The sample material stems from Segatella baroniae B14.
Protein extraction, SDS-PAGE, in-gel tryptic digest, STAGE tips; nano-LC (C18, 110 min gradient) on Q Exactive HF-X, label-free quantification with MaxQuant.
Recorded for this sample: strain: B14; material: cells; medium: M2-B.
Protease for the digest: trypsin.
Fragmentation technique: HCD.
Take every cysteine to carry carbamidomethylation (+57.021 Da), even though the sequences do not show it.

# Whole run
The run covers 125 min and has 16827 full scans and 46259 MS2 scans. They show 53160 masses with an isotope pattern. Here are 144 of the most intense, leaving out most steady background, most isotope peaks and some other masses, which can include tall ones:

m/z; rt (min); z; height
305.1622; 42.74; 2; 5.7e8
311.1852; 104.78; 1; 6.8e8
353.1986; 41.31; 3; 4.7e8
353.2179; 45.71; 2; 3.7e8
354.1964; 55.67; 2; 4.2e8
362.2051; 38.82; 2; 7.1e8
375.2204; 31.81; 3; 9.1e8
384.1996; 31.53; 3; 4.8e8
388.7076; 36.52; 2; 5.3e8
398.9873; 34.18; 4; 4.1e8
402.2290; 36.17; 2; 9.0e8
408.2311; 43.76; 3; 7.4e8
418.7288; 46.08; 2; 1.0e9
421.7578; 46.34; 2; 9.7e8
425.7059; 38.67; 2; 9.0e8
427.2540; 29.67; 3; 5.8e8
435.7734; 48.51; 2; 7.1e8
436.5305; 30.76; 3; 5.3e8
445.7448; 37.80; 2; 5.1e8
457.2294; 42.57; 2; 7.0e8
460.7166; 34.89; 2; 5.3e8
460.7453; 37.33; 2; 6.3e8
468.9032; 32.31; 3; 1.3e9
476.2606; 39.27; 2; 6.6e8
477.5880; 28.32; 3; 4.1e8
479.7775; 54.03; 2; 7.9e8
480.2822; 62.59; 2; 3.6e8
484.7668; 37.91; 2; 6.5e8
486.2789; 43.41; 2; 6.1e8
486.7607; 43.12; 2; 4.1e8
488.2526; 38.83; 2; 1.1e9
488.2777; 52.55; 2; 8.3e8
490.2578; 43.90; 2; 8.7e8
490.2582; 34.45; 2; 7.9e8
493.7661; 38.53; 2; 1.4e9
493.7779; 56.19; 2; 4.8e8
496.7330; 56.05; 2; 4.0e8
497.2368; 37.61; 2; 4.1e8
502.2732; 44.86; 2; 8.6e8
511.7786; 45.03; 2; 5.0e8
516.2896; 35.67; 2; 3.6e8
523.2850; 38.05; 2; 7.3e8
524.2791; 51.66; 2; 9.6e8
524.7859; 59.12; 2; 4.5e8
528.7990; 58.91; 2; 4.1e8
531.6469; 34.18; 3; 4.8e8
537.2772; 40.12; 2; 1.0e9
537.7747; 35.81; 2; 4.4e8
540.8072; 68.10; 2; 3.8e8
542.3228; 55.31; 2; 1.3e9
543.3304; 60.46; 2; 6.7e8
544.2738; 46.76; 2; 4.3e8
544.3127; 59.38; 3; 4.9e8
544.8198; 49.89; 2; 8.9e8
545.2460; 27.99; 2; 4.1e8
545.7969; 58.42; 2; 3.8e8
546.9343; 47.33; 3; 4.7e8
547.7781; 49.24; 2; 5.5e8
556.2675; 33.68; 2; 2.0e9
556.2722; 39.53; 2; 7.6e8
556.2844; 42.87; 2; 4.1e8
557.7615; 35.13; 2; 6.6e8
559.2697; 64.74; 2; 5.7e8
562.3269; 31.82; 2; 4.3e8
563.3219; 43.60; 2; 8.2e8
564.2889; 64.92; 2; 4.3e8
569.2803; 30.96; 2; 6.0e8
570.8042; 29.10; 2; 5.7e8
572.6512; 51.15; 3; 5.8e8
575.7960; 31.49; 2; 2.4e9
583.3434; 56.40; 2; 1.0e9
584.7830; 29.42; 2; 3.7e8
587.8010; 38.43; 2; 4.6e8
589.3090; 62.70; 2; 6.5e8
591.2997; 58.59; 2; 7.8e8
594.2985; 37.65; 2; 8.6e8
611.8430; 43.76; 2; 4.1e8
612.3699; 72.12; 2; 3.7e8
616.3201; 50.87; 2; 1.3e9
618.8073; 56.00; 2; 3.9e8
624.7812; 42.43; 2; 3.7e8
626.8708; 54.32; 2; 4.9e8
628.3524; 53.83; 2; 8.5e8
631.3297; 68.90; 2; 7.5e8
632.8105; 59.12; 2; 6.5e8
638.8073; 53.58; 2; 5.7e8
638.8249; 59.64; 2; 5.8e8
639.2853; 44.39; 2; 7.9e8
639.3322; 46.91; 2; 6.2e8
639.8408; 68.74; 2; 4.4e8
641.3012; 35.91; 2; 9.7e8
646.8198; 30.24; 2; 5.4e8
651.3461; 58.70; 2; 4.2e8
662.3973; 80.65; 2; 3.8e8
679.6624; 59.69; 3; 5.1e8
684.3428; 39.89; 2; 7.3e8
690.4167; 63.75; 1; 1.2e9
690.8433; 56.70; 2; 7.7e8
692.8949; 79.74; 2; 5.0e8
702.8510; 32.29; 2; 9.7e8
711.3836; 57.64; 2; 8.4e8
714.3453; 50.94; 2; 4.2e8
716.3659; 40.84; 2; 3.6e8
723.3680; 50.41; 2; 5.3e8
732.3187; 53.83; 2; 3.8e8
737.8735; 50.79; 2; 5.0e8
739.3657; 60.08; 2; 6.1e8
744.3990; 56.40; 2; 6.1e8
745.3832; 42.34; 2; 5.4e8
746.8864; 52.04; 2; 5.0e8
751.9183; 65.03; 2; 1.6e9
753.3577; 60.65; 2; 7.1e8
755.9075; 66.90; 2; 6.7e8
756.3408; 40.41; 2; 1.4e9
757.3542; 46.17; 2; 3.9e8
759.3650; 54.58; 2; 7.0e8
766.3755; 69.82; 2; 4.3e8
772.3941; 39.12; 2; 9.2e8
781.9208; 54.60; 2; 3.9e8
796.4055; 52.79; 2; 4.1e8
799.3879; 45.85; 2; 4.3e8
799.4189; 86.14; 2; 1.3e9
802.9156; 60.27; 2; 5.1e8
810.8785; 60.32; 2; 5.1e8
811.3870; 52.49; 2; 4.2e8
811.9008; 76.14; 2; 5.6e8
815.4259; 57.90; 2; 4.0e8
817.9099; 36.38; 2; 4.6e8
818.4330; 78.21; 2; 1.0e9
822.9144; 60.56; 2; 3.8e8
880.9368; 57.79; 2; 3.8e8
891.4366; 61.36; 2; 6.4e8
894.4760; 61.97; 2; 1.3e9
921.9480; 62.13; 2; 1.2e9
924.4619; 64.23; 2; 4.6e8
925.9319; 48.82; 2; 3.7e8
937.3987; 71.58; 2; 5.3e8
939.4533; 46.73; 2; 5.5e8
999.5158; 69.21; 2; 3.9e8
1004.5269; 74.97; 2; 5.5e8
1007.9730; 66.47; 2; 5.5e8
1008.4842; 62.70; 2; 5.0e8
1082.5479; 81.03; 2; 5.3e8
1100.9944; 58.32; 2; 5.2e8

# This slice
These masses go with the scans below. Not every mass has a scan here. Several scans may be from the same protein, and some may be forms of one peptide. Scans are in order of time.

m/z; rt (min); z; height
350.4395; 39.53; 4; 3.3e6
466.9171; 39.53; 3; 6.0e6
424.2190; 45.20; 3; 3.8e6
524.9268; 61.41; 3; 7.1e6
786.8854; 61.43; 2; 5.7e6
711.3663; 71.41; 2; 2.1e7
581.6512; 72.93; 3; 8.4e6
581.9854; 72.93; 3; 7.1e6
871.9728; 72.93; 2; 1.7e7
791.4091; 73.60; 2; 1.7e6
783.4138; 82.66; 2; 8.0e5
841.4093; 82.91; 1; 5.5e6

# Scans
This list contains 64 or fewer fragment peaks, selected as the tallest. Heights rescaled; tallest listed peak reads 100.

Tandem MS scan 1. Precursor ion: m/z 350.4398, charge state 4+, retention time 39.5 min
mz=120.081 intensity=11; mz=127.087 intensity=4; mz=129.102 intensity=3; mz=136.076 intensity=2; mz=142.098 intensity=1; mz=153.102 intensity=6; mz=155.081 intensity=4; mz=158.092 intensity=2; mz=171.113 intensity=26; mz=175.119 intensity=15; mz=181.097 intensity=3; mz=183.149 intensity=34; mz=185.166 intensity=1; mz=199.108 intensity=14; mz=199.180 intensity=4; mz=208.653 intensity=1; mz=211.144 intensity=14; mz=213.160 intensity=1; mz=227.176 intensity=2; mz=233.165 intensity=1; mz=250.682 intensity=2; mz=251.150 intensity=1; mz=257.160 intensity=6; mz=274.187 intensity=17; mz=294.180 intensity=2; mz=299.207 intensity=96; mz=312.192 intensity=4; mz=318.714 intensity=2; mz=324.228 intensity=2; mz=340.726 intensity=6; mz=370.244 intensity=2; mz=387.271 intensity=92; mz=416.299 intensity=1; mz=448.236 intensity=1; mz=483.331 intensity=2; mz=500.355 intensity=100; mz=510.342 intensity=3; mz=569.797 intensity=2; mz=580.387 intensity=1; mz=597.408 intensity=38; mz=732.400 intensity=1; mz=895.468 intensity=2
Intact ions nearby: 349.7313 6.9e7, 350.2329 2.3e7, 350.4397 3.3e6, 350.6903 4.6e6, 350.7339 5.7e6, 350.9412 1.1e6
Candidate: FIDKYSNDLRK
Estimated confidence: probable
Source protein: Membrane-bound lytic murein transglycosylase D (PBR_0735, D8DT56, Segatella baroniae)
Assigned peaks: 120.081 imm(F) | 257.160 y4-H2O++ | 129.102 y1-H2O | 895.468 y7 | 136.076 imm(Y) | 569.797 y9++ | 732.400 y6 | 416.299 y3 | 208.653 y3++ | 233.165 a2 | 448.236 y7++

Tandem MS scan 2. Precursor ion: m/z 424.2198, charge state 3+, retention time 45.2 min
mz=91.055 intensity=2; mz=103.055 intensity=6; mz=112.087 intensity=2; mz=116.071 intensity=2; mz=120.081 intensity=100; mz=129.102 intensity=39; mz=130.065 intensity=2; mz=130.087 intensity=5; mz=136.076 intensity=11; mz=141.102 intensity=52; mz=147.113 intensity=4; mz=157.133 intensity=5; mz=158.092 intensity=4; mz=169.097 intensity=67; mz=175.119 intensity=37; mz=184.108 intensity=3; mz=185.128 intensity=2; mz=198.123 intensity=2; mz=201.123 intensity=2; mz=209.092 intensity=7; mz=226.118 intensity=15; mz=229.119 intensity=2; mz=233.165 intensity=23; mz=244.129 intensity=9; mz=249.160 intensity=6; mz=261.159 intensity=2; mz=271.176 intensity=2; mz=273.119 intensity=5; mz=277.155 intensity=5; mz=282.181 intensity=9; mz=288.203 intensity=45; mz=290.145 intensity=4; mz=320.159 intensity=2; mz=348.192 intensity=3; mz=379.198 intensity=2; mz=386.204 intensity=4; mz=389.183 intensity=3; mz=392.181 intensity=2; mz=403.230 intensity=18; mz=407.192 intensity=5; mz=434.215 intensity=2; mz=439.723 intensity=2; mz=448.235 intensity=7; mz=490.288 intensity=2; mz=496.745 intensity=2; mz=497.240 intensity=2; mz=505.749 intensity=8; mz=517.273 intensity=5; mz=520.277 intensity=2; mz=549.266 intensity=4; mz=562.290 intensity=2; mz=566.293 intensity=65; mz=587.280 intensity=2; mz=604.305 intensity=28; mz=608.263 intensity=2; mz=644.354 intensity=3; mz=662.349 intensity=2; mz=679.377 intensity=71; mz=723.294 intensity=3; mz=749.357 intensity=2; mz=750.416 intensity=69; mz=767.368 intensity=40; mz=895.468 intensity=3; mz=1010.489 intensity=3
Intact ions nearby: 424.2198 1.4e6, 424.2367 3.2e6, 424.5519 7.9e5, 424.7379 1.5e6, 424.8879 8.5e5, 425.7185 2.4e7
Against scan 1, the neutral mass is about 128.09 Da lighter. Shifted by that mass, divided by the ion's charge: scan 1's y3 to 288.203 (y2 here), y6 to 604.305 (y5 here), y7 to 767.368 (y6 here), y9++ to 505.749 (y8++ here).
Candidate: FIDKYSNDLR
Estimated confidence: confident
Source protein: Membrane-bound lytic murein transglycosylase D (PBR_0735, D8DT56, Segatella baroniae)
Assigned peaks: 120.081 imm(F) | 288.203 y2 | 767.368 y6 | 175.119 y1 | 604.305 y5 | 233.165 a2 | 403.230 y3 | 136.076 imm(Y) | 244.129 b4-NH3++ | 505.749 y8++ | 448.235 y7++ | 407.192 int DKY | 517.273 y4 | 386.204 y3-NH3 | 158.092 y1-NH3 | 348.192 a3 | 1010.489 y8 | 895.468 y7 | 201.123 int ID-CO | 439.723 y7-NH3++ | 271.176 y2-NH3 | 562.290 y9++ | 229.119 int ID | 379.198 int KYS | 749.357 y6-H2O | 520.277 int IDKY | 496.745 y8-H2O++ | 587.280 y5-NH3 | 112.087 imm(R-NH3) | 261.159 b2 | 497.240 y8-NH3++

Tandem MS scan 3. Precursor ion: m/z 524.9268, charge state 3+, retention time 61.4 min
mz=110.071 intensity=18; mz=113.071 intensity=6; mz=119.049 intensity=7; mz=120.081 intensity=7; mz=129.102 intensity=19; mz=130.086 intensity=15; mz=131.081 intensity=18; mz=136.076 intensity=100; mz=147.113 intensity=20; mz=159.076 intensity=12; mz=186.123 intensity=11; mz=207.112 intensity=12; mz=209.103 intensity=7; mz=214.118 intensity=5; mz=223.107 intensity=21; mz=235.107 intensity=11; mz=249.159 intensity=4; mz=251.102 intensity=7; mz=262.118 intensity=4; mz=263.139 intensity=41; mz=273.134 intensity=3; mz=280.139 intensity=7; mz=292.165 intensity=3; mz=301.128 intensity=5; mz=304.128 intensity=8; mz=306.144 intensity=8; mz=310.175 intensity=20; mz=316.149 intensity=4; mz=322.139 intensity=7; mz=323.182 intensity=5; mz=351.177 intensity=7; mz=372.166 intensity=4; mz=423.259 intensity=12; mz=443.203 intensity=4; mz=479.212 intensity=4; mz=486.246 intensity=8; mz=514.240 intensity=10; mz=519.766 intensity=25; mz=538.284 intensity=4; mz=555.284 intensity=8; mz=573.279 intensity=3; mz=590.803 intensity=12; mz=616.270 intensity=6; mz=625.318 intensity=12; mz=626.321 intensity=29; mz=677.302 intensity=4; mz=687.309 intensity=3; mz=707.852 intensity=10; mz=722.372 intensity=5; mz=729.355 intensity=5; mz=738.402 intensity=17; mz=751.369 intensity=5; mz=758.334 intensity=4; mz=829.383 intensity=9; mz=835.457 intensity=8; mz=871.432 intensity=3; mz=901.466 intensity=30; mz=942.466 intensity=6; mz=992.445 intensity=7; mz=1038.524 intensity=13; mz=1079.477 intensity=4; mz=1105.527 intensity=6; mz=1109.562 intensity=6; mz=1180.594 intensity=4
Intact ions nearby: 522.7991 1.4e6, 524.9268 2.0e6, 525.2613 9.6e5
Candidate: ASYAAAHYLSDLYK
Estimated confidence: confident
Source protein: Membrane-bound lytic murein transglycosylase D (PBR_0735, D8DT56, Segatella baroniae)
Assigned peaks: 136.076 imm(Y) | 901.466 y7 | 626.321 y11++ | 519.766 y8++ | 223.107 int SY-CO | 147.113 y1 | 310.175 y2 | 129.102 y1-H2O | 110.071 imm(H) | 131.081 a2 | 738.402 y6 | 130.086 y1-NH3 | 1038.524 y8 | 625.318 y5 | 423.259 y3 | 159.076 b2 | 590.803 y10++ | 207.112 int YA-CO | 235.107 int YA | 707.852 y12++ | 555.284 y9++ | 306.144 int YAA | 304.128 b3-H2O | 251.102 int SY | 209.103 int AH | 322.139 b3 | 280.139 int AAH | 351.177 int AAAH | 1109.562 y9 | 751.369 y13++ | 301.128 int HY | 214.118 int AAA | 479.212 int YLSD | 372.166 int AHY | 443.203 int AAHY | 316.149 int LSD | 1180.594 y10 | 538.284 y4 | 292.165 y2-H2O | 273.134 int HY-CO

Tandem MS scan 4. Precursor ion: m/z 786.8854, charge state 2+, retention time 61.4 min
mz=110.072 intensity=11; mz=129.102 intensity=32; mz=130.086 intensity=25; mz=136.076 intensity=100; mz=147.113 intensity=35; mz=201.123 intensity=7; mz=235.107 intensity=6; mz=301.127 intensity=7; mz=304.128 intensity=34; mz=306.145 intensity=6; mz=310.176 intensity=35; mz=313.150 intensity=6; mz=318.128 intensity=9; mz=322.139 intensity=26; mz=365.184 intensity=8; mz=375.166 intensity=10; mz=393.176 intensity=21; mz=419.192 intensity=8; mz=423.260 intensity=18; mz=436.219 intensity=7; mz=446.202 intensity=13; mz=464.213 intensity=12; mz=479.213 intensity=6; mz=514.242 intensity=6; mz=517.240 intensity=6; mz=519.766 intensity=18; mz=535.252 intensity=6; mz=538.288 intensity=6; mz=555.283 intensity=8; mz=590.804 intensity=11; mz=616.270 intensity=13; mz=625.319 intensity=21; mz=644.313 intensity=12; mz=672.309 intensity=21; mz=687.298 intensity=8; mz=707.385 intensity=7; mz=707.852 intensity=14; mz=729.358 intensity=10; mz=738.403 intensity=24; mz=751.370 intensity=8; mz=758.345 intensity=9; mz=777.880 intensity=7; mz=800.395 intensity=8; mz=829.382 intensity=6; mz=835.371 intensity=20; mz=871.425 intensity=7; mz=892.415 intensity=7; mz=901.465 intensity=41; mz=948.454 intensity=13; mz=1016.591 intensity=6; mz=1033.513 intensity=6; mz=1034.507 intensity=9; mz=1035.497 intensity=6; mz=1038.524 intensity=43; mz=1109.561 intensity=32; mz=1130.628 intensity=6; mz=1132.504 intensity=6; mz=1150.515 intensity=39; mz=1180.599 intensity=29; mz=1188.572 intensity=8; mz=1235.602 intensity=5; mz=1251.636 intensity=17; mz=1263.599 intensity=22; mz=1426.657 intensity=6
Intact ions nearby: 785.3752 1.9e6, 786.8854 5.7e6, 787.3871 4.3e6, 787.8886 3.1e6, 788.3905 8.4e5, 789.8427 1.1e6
Same neutral mass as scan 3, in a different charge state and at about the same time. Recurring here: scan 3's y8, y8++, y9, y9++, y10, y10++, y12++ and y13++.
Candidate: ASYAAAHYLSDLYK
Estimated confidence: confident
Source protein: Membrane-bound lytic murein transglycosylase D (PBR_0735, D8DT56, Segatella baroniae)
Assigned peaks: 136.076 imm(Y) | 1038.524 y8 | 901.465 y7 | 1150.515 b11 | 310.176 y2 | 147.113 y1 | 304.128 b3-H2O | 1109.561 y9 | 129.102 y1-H2O | 1180.599 y10 | 322.139 b3 | 130.086 y1-NH3 | 738.403 y6 | 1263.599 b12 | 393.176 b4 | 672.309 b7 | 625.319 y5 | 835.371 b8 | 423.260 y3 | 519.766 y8++ | 1251.636 y11 | 707.852 y12++ | 948.454 b9 | 446.202 b5-H2O | 464.213 b5 | 644.313 a7 | 110.072 imm(H) | 590.804 y10++ | 375.166 b4-H2O | 751.370 y13++ | 555.283 y9++ | 365.184 a4 | 436.219 a5 | 201.123 int LS | 301.127 int HY | 777.880 precursor-H2O++ | 538.288 y4 | 235.107 int YA | 306.145 int YAA | 1035.497 b10 | 535.252 b6 | 1132.504 b11-H2O | 517.240 b6-H2O | 1426.657 b13 | 479.213 int YLSD | 1235.602 a12

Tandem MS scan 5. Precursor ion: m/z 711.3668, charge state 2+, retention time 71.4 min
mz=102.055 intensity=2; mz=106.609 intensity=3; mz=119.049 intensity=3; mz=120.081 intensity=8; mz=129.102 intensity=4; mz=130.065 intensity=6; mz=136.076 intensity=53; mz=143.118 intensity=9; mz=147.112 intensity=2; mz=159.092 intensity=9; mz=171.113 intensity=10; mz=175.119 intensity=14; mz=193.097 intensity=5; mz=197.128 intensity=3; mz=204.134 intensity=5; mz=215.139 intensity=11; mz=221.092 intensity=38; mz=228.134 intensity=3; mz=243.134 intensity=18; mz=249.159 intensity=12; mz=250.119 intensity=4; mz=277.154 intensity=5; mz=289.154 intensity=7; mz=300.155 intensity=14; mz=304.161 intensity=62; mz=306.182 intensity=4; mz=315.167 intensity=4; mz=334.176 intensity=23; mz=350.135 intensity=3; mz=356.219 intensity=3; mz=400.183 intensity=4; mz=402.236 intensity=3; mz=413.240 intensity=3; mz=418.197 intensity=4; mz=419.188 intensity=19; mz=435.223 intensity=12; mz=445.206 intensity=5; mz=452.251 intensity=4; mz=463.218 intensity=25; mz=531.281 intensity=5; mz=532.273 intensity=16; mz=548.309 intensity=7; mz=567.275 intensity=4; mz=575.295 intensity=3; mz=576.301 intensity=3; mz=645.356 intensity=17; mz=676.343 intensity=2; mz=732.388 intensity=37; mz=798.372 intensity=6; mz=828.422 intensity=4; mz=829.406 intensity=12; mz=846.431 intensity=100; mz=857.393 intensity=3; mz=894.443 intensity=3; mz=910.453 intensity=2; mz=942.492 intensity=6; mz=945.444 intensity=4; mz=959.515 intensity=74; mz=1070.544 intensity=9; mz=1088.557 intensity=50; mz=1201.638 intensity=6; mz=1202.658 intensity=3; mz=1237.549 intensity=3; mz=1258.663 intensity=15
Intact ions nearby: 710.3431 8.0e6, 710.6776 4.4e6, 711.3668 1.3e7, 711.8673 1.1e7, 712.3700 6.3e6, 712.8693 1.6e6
Candidate: YGLEINSLIDER
Estimated confidence: confident
Source protein: Membrane-bound lytic murein transglycosylase D (PBR_0735, D8DT56, Segatella baroniae)
Assigned peaks: 846.431 y7 | 959.515 y8 | 304.161 y2 | 136.076 imm(Y) | 1088.557 y9 | 221.092 b2 | 732.388 y6 | 463.218 b4 | 334.176 b3 | 419.188 y3 | 243.134 int LE | 645.356 y5 | 532.273 y4 | 1258.663 y11 | 300.155 int GLE | 175.119 y1 | 435.223 a4 | 829.406 y7-NH3 | 215.139 int LE-CO | 171.113 int GL | 143.118 int GL-CO | 1070.544 y9-H2O | 548.309 a5 | 1201.638 y10 | 942.492 y8-NH3 | 193.097 a2 | 445.206 b4-H2O | 828.422 y7-H2O | 315.167 int INS | 306.182 a3 | 413.240 int GLEI | 576.301 b5 | 228.134 int IN | 356.219 int LEI | 102.055 imm(E)
Probably mixed in: SVRPQDDFYEFATGGWQK/3 at m/z 711.00, with 147.112 y1 | 575.295 y5 | 676.343 y6 | 798.372 b7 | 894.443 y8 | 945.444 b8 | 1237.549 b10

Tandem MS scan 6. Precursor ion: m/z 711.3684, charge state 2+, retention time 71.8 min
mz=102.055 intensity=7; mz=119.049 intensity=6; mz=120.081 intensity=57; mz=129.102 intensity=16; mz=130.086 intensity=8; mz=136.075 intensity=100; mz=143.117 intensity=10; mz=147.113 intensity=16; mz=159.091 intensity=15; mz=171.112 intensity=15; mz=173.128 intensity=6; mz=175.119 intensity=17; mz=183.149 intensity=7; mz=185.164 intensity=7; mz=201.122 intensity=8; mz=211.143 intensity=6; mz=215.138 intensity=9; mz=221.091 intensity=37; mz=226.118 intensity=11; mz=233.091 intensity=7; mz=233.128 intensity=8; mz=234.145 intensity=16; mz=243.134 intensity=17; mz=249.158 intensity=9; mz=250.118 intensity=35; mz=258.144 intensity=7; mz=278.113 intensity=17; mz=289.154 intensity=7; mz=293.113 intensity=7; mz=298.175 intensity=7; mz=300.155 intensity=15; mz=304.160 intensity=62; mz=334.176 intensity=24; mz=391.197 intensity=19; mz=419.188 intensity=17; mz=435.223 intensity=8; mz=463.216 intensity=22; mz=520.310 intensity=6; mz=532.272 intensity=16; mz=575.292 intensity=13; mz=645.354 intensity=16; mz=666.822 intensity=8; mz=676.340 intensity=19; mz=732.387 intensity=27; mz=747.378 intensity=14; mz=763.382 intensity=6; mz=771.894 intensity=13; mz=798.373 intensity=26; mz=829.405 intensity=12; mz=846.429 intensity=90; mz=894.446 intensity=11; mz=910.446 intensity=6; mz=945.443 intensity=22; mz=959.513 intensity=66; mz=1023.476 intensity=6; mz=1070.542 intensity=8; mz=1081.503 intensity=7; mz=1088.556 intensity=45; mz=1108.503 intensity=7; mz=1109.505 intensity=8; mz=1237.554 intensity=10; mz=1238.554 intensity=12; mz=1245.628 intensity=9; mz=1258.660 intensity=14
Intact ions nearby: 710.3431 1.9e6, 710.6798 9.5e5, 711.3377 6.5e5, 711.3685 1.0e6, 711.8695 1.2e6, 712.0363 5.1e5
The same precursor as scan 5 and at about the same time. The peaks in common include scan 5's y3, y4, y5, y6, y7, y8, y9 and y11.
Candidate: YGLEINSLIDER
Estimated confidence: confident
Source protein: Membrane-bound lytic murein transglycosylase D (PBR_0735, D8DT56, Segatella baroniae)
Assigned peaks: 136.075 imm(Y) | 846.429 y7 | 959.513 y8 | 304.160 y2 | 1088.556 y9 | 221.091 b2 | 732.387 y6 | 334.176 b3 | 463.216 b4 | 243.134 int LE | 175.119 y1 | 419.188 y3 | 532.272 y4 | 645.354 y5 | 171.112 int GL | 300.155 int GLE | 1258.660 y11 | 829.405 y7-NH3 | 143.117 int GL-CO | 215.138 int LE-CO | 435.223 a4 | 201.122 int SL | 1070.542 y9-H2O | 102.055 imm(E) | 173.128 int SL-CO

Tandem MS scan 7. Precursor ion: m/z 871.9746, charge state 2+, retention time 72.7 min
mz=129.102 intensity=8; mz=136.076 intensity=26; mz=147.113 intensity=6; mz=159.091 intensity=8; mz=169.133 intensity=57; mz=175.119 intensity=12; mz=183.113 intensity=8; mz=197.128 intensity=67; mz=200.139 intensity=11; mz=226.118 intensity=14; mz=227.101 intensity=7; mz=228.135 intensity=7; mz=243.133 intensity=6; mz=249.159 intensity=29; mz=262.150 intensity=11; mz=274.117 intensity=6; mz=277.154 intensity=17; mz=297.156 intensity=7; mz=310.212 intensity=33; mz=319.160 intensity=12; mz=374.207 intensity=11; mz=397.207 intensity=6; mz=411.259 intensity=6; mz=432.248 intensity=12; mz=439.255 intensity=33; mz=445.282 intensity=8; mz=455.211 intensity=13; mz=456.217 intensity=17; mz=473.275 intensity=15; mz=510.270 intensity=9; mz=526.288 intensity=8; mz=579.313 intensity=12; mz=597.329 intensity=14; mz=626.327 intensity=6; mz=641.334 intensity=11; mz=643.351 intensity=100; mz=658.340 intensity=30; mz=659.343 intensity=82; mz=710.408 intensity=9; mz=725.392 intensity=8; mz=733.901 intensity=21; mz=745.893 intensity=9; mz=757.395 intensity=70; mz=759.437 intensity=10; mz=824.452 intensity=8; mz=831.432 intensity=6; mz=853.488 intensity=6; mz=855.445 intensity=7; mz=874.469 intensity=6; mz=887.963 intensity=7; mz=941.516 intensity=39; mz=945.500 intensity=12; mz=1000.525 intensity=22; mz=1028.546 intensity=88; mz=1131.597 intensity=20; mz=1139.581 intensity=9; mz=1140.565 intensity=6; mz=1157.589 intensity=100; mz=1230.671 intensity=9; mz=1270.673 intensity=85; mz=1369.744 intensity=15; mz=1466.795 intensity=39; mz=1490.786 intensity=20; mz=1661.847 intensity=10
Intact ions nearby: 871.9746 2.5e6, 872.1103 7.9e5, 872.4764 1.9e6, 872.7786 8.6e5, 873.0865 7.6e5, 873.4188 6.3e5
Candidate: YLPVIESALNPNAVSR
Estimated confidence: confident
Source protein: Membrane-bound lytic murein transglycosylase D (PBR_0735, D8DT56, Segatella baroniae)
Assigned peaks: 1157.589 y11 | 643.351 y6 | 1028.546 y10 | 1270.673 y12 | 757.395 y7 | 197.128 int PV | 169.133 int PV-CO | 941.516 y9 | 1466.795 y14 | 439.255 int PVIE | 310.212 int LPV | 249.159 a2 | 136.076 imm(Y) | 733.901 y14++ | 277.154 b2 | 1369.744 y13 | 473.275 b4 | 175.119 y1 | 200.139 int LN-CO | 262.150 y2 | 374.207 b3 | 1139.581 y11-H2O | 445.282 a4 | 725.392 y14-NH3++ | 526.288 int PVIES | 228.135 int LN | 243.133 int IE | 1140.565 y11-NH3 | 626.327 y6-NH3

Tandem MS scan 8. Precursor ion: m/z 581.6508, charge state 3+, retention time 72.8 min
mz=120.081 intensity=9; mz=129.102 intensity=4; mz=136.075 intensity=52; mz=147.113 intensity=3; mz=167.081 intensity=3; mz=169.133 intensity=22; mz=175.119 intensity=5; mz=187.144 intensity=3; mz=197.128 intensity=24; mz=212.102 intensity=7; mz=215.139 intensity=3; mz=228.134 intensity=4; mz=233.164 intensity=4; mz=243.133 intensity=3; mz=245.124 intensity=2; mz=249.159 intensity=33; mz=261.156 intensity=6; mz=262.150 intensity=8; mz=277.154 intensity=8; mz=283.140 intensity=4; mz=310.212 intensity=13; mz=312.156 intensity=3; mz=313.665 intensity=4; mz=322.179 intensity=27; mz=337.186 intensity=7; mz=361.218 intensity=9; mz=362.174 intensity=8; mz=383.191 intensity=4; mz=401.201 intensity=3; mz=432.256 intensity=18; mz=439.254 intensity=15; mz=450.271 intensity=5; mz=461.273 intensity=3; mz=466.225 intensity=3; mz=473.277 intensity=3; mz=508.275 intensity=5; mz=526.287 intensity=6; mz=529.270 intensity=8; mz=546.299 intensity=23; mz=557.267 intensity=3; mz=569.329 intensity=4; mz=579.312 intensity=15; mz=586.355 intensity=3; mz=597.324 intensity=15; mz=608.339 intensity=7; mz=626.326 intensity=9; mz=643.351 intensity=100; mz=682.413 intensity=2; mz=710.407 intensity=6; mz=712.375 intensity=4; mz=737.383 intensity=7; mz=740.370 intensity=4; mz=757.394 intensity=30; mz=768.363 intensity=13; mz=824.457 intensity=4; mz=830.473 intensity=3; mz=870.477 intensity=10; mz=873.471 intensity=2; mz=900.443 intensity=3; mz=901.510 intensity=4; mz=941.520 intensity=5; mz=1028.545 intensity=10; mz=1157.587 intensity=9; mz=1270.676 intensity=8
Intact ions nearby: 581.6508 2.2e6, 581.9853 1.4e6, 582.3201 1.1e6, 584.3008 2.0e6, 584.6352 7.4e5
The same neutral mass as scan 7, in a different charge state and at about the same time. The peaks in common include scan 7's y1, y2, y6, y7, y9, y10, y11 and y12.
Candidate: YLPVIESALNPNAVSR
Estimated confidence: confident
Source protein: Membrane-bound lytic murein transglycosylase D (PBR_0735, D8DT56, Segatella baroniae)
Assigned peaks: 643.351 y6 | 136.075 imm(Y) | 249.159 a2 | 757.394 y7 | 322.179 y6++ | 197.128 int PV | 546.299 y5 | 169.133 int PV-CO | 432.256 y4 | 597.324 int PVIESA | 439.254 int PVIE | 310.212 int LPV | 1028.545 y10 | 870.477 y8 | 626.326 y6-NH3 | 361.218 y3 | 1157.587 y11 | 1270.676 y12 | 262.150 y2 | 277.154 b2 | 529.270 y5-NH3 | 212.102 int NP | 526.287 int PVIES | 941.520 y9 | 175.119 y1 | 283.140 int PNA | 228.134 int LN | 740.370 y7-NH3 | 313.665 y6-NH3++ | 243.133 int IE | 473.277 b4 | 401.201 int IESA | 586.355 b5 | 215.139 int IE-CO | 873.471 b8 | 245.124 y2-NH3

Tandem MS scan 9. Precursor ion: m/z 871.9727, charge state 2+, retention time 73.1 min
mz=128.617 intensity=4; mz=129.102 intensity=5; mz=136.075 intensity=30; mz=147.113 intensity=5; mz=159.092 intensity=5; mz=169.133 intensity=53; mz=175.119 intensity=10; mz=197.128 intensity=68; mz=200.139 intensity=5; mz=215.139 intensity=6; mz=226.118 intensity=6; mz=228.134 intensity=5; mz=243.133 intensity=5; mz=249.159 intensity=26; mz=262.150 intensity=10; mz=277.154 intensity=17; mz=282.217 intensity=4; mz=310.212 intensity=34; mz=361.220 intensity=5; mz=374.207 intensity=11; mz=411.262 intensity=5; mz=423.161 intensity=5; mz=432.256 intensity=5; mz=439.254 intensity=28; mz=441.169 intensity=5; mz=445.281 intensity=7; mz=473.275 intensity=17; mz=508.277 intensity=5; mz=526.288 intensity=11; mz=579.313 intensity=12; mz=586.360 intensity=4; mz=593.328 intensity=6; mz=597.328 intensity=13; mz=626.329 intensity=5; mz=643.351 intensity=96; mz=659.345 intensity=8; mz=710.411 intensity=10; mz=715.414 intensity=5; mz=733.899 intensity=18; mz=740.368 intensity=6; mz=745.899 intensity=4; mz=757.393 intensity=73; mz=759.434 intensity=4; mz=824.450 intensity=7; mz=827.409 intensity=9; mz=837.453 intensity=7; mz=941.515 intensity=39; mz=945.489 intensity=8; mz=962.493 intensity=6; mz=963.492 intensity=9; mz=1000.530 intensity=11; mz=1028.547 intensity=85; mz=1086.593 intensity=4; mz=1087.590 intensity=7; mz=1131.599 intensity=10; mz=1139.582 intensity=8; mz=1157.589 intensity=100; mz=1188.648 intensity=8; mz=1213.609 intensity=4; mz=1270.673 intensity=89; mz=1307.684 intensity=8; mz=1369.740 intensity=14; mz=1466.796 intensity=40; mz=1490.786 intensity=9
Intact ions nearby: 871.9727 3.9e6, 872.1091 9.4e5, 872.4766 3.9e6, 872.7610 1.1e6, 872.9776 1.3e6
Same neutral mass as scan 8, in a different charge state and at about the same time. Recurring here: scan 8's y3, y4, y6, y7, y9, y10, y11 and y12.
Candidate: YLPVIESALNPNAVSR
Estimated confidence: confident
Source protein: Membrane-bound lytic murein transglycosylase D (PBR_0735, D8DT56, Segatella baroniae)
Assigned peaks: 1157.589 y11 | 643.351 y6 | 1270.673 y12 | 1028.547 y10 | 757.393 y7 | 197.128 int PV | 169.133 int PV-CO | 1466.796 y14 | 941.515 y9 | 310.212 int LPV | 136.075 imm(Y) | 439.254 int PVIE | 249.159 a2 | 733.899 y14++ | 473.275 b4 | 277.154 b2 | 1369.740 y13 | 597.328 int PVIESA | 374.207 b3 | 526.288 int PVIES | 175.119 y1 | 262.150 y2 | 1139.582 y11-H2O | 445.281 a4 | 740.368 y7-NH3 | 215.139 int IE-CO | 243.133 int IE | 200.139 int LN-CO | 361.220 y3 | 228.134 int LN | 432.256 y4 | 626.329 y6-NH3 | 586.360 b5

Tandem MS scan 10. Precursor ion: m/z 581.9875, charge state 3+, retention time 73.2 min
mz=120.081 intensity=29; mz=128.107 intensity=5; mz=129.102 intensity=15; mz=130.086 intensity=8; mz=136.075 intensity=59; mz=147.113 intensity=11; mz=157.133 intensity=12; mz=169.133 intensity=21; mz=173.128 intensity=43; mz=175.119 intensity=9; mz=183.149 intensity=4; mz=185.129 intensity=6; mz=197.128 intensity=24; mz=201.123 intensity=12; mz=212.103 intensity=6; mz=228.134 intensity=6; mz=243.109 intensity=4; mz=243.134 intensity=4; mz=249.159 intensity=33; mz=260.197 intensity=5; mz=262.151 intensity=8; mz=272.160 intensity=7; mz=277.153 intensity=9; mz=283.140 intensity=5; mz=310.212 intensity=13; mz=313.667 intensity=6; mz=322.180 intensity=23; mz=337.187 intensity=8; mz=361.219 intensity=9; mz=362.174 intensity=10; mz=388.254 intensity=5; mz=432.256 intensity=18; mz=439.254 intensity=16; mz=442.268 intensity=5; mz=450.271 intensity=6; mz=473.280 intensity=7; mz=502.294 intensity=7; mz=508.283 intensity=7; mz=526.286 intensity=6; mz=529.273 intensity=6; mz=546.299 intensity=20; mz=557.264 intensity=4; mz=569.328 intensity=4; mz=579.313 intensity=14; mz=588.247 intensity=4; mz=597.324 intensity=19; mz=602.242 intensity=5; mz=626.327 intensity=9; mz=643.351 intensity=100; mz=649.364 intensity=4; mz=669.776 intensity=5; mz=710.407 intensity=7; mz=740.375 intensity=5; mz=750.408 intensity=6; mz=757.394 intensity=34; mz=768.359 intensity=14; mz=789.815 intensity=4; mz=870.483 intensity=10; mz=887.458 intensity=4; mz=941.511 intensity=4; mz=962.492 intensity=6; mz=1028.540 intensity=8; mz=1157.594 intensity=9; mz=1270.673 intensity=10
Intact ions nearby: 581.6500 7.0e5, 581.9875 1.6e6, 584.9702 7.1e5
Candidate: YLPVIESALNPNAVSR as its M+1 isotope
Estimated confidence: confident
Source protein: Membrane-bound lytic murein transglycosylase D (PBR_0735, D8DT56, Segatella baroniae)
Assigned peaks: 643.351 y6 | 136.075 imm(Y) | 757.394 y7 | 249.159 a2 | 197.128 int PV | 322.180 y6++ | 169.133 int PV-CO | 546.299 y5 | 597.324 int PVIESA | 432.256 y4 | 439.254 int PVIE | 310.212 int LPV | 157.133 int AL-CO | 870.483 y8 | 1270.673 y12 | 626.327 y6-NH3 | 175.119 y1 | 277.153 b2 | 361.219 y3 | 1157.594 y11 | 1028.540 y10 | 262.151 y2 | 272.160 int SAL | 212.103 int NP | 529.273 y5-NH3 | 526.286 int PVIES | 185.129 int AL | 228.134 int LN | 313.667 y6-NH3++ | 283.140 int PNA | 243.134 int IE | 941.511 y9

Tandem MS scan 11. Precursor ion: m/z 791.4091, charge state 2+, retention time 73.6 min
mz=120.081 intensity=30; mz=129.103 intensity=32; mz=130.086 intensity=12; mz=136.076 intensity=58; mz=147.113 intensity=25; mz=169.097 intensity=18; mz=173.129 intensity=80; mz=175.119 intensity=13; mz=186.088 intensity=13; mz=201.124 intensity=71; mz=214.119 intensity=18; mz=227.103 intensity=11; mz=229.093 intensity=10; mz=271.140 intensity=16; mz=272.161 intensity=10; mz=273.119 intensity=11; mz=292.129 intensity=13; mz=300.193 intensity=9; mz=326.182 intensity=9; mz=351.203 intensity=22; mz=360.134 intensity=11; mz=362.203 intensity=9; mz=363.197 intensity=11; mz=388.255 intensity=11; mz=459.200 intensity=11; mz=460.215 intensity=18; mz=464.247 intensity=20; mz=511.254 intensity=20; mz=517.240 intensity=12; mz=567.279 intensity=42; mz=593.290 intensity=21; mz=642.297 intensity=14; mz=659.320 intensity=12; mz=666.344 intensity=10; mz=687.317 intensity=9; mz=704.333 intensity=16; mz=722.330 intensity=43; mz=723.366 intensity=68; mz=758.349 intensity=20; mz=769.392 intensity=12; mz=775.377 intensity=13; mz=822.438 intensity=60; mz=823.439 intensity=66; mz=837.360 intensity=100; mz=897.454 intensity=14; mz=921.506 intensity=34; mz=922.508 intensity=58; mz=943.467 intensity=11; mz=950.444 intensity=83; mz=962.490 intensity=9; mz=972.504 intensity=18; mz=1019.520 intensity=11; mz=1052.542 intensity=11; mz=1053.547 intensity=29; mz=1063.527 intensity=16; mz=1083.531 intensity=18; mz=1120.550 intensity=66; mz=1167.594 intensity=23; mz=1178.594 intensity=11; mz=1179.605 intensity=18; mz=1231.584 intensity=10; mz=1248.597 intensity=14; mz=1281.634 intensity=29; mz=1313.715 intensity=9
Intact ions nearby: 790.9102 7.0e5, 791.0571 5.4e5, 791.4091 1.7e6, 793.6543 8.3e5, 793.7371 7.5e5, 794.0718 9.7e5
Candidate: VGATGLWQFM(ox)IGTGK
Estimated confidence: probable
Source protein: Membrane-bound lytic murein transglycosylase D (PBR_0735, D8DT56, Segatella baroniae)
Assigned peaks: 129.103 a2 | 120.081 imm(F) | 147.113 y1 | 1083.531 y9 | 897.454 y8 | 769.392 y7 | 130.086 y1-NH3 | 943.467 b9-NH3 | 362.203 y4

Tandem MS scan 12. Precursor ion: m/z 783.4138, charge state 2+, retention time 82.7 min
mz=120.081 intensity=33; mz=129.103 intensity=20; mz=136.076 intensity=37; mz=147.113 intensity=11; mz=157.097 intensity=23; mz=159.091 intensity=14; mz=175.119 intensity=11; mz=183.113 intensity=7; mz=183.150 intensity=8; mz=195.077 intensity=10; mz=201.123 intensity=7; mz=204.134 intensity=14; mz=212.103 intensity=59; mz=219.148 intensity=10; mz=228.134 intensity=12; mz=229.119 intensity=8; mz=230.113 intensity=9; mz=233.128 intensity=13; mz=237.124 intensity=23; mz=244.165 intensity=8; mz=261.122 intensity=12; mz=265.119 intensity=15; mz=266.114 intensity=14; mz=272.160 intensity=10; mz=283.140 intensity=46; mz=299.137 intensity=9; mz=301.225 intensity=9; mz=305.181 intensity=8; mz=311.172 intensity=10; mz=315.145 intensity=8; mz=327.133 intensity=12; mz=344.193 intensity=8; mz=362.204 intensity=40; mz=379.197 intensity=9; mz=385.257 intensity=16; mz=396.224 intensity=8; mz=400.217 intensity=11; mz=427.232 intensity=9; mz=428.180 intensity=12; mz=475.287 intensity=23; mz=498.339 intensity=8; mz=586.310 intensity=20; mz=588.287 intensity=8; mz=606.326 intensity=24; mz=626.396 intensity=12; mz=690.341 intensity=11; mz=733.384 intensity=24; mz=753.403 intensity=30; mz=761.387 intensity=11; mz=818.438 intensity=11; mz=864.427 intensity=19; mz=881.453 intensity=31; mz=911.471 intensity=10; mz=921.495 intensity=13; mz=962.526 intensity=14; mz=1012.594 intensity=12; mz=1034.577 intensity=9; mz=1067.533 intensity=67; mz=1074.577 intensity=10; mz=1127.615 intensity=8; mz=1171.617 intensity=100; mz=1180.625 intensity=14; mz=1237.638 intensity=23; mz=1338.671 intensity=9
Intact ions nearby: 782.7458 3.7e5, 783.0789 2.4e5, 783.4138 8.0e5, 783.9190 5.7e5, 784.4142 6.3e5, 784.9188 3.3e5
Against scan 11, this peptide measures about 15.99 Da lighter. Recurring here: that scan's y1 and y4. Shifted by that mass: scan 11's y7 to 753.403, y8 to 881.453, y9 to 1067.533.
Candidate: VGATGLWQFMIGTGK
Estimated confidence: confident
Source protein: Membrane-bound lytic murein transglycosylase D (PBR_0735, D8DT56, Segatella baroniae)
Assigned peaks: 1067.533 y9 | 362.204 y4 | 120.081 imm(F) | 881.453 y8 | 753.403 y7 | 606.326 y6 | 475.287 y5 | 1237.638 y11 | 157.097 b2 | 129.103 a2 | 864.427 y8-NH3 | 204.134 y2 | 1180.625 y10 | 159.091 imm(W) | 228.134 b3 | 147.113 y1 | 272.160 int TGL | 311.172 b4-H2O | 230.113 int GAT | 305.181 y3 | 344.193 y4-H2O
Probably mixed in: NPALPPLMPFLDNK/2 at m/z 783.92, with 212.103 b2 | 283.140 b3 | 396.224 b4 | 733.384 y6 | 1171.617 y10

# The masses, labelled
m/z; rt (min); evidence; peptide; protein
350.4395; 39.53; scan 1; FIDKYSNDLRK; Membrane-bound lytic murein transglycosylase D (D8DT56)
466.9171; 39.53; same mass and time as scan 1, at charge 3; FIDKYSNDLRK; Membrane-bound lytic murein transglycosylase D (D8DT56)
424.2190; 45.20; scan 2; FIDKYSNDLR; Membrane-bound lytic murein transglycosylase D (D8DT56)
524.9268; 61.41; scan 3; ASYAAAHYLSDLYK; Membrane-bound lytic murein transglycosylase D (D8DT56)
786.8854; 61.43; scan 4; ASYAAAHYLSDLYK; Membrane-bound lytic murein transglycosylase D (D8DT56)
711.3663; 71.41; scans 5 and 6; YGLEINSLIDER; Membrane-bound lytic murein transglycosylase D (D8DT56)
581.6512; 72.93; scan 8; YLPVIESALNPNAVSR; Membrane-bound lytic murein transglycosylase D (D8DT56)
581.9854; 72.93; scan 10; YLPVIESALNPNAVSR as its M+1 isotope; Membrane-bound lytic murein transglycosylase D (D8DT56)
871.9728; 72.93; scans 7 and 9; YLPVIESALNPNAVSR; Membrane-bound lytic murein transglycosylase D (D8DT56)
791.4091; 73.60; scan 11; VGATGLWQFM(ox)IGTGK; Membrane-bound lytic murein transglycosylase D (D8DT56)
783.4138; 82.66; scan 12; VGATGLWQFMIGTGK; Membrane-bound lytic murein transglycosylase D (D8DT56)
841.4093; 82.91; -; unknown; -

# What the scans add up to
- Scans 1, 2, 3, 4, 5, 6, 7, 8, 9, 10, 11 and 12: 6 peptides of Membrane-bound lytic murein transglycosylase D (PBR_0735, D8DT56, Segatella baroniae). These scans cover residues 108-118, 149-179, 181-192 and 198-211 of its 449 residues.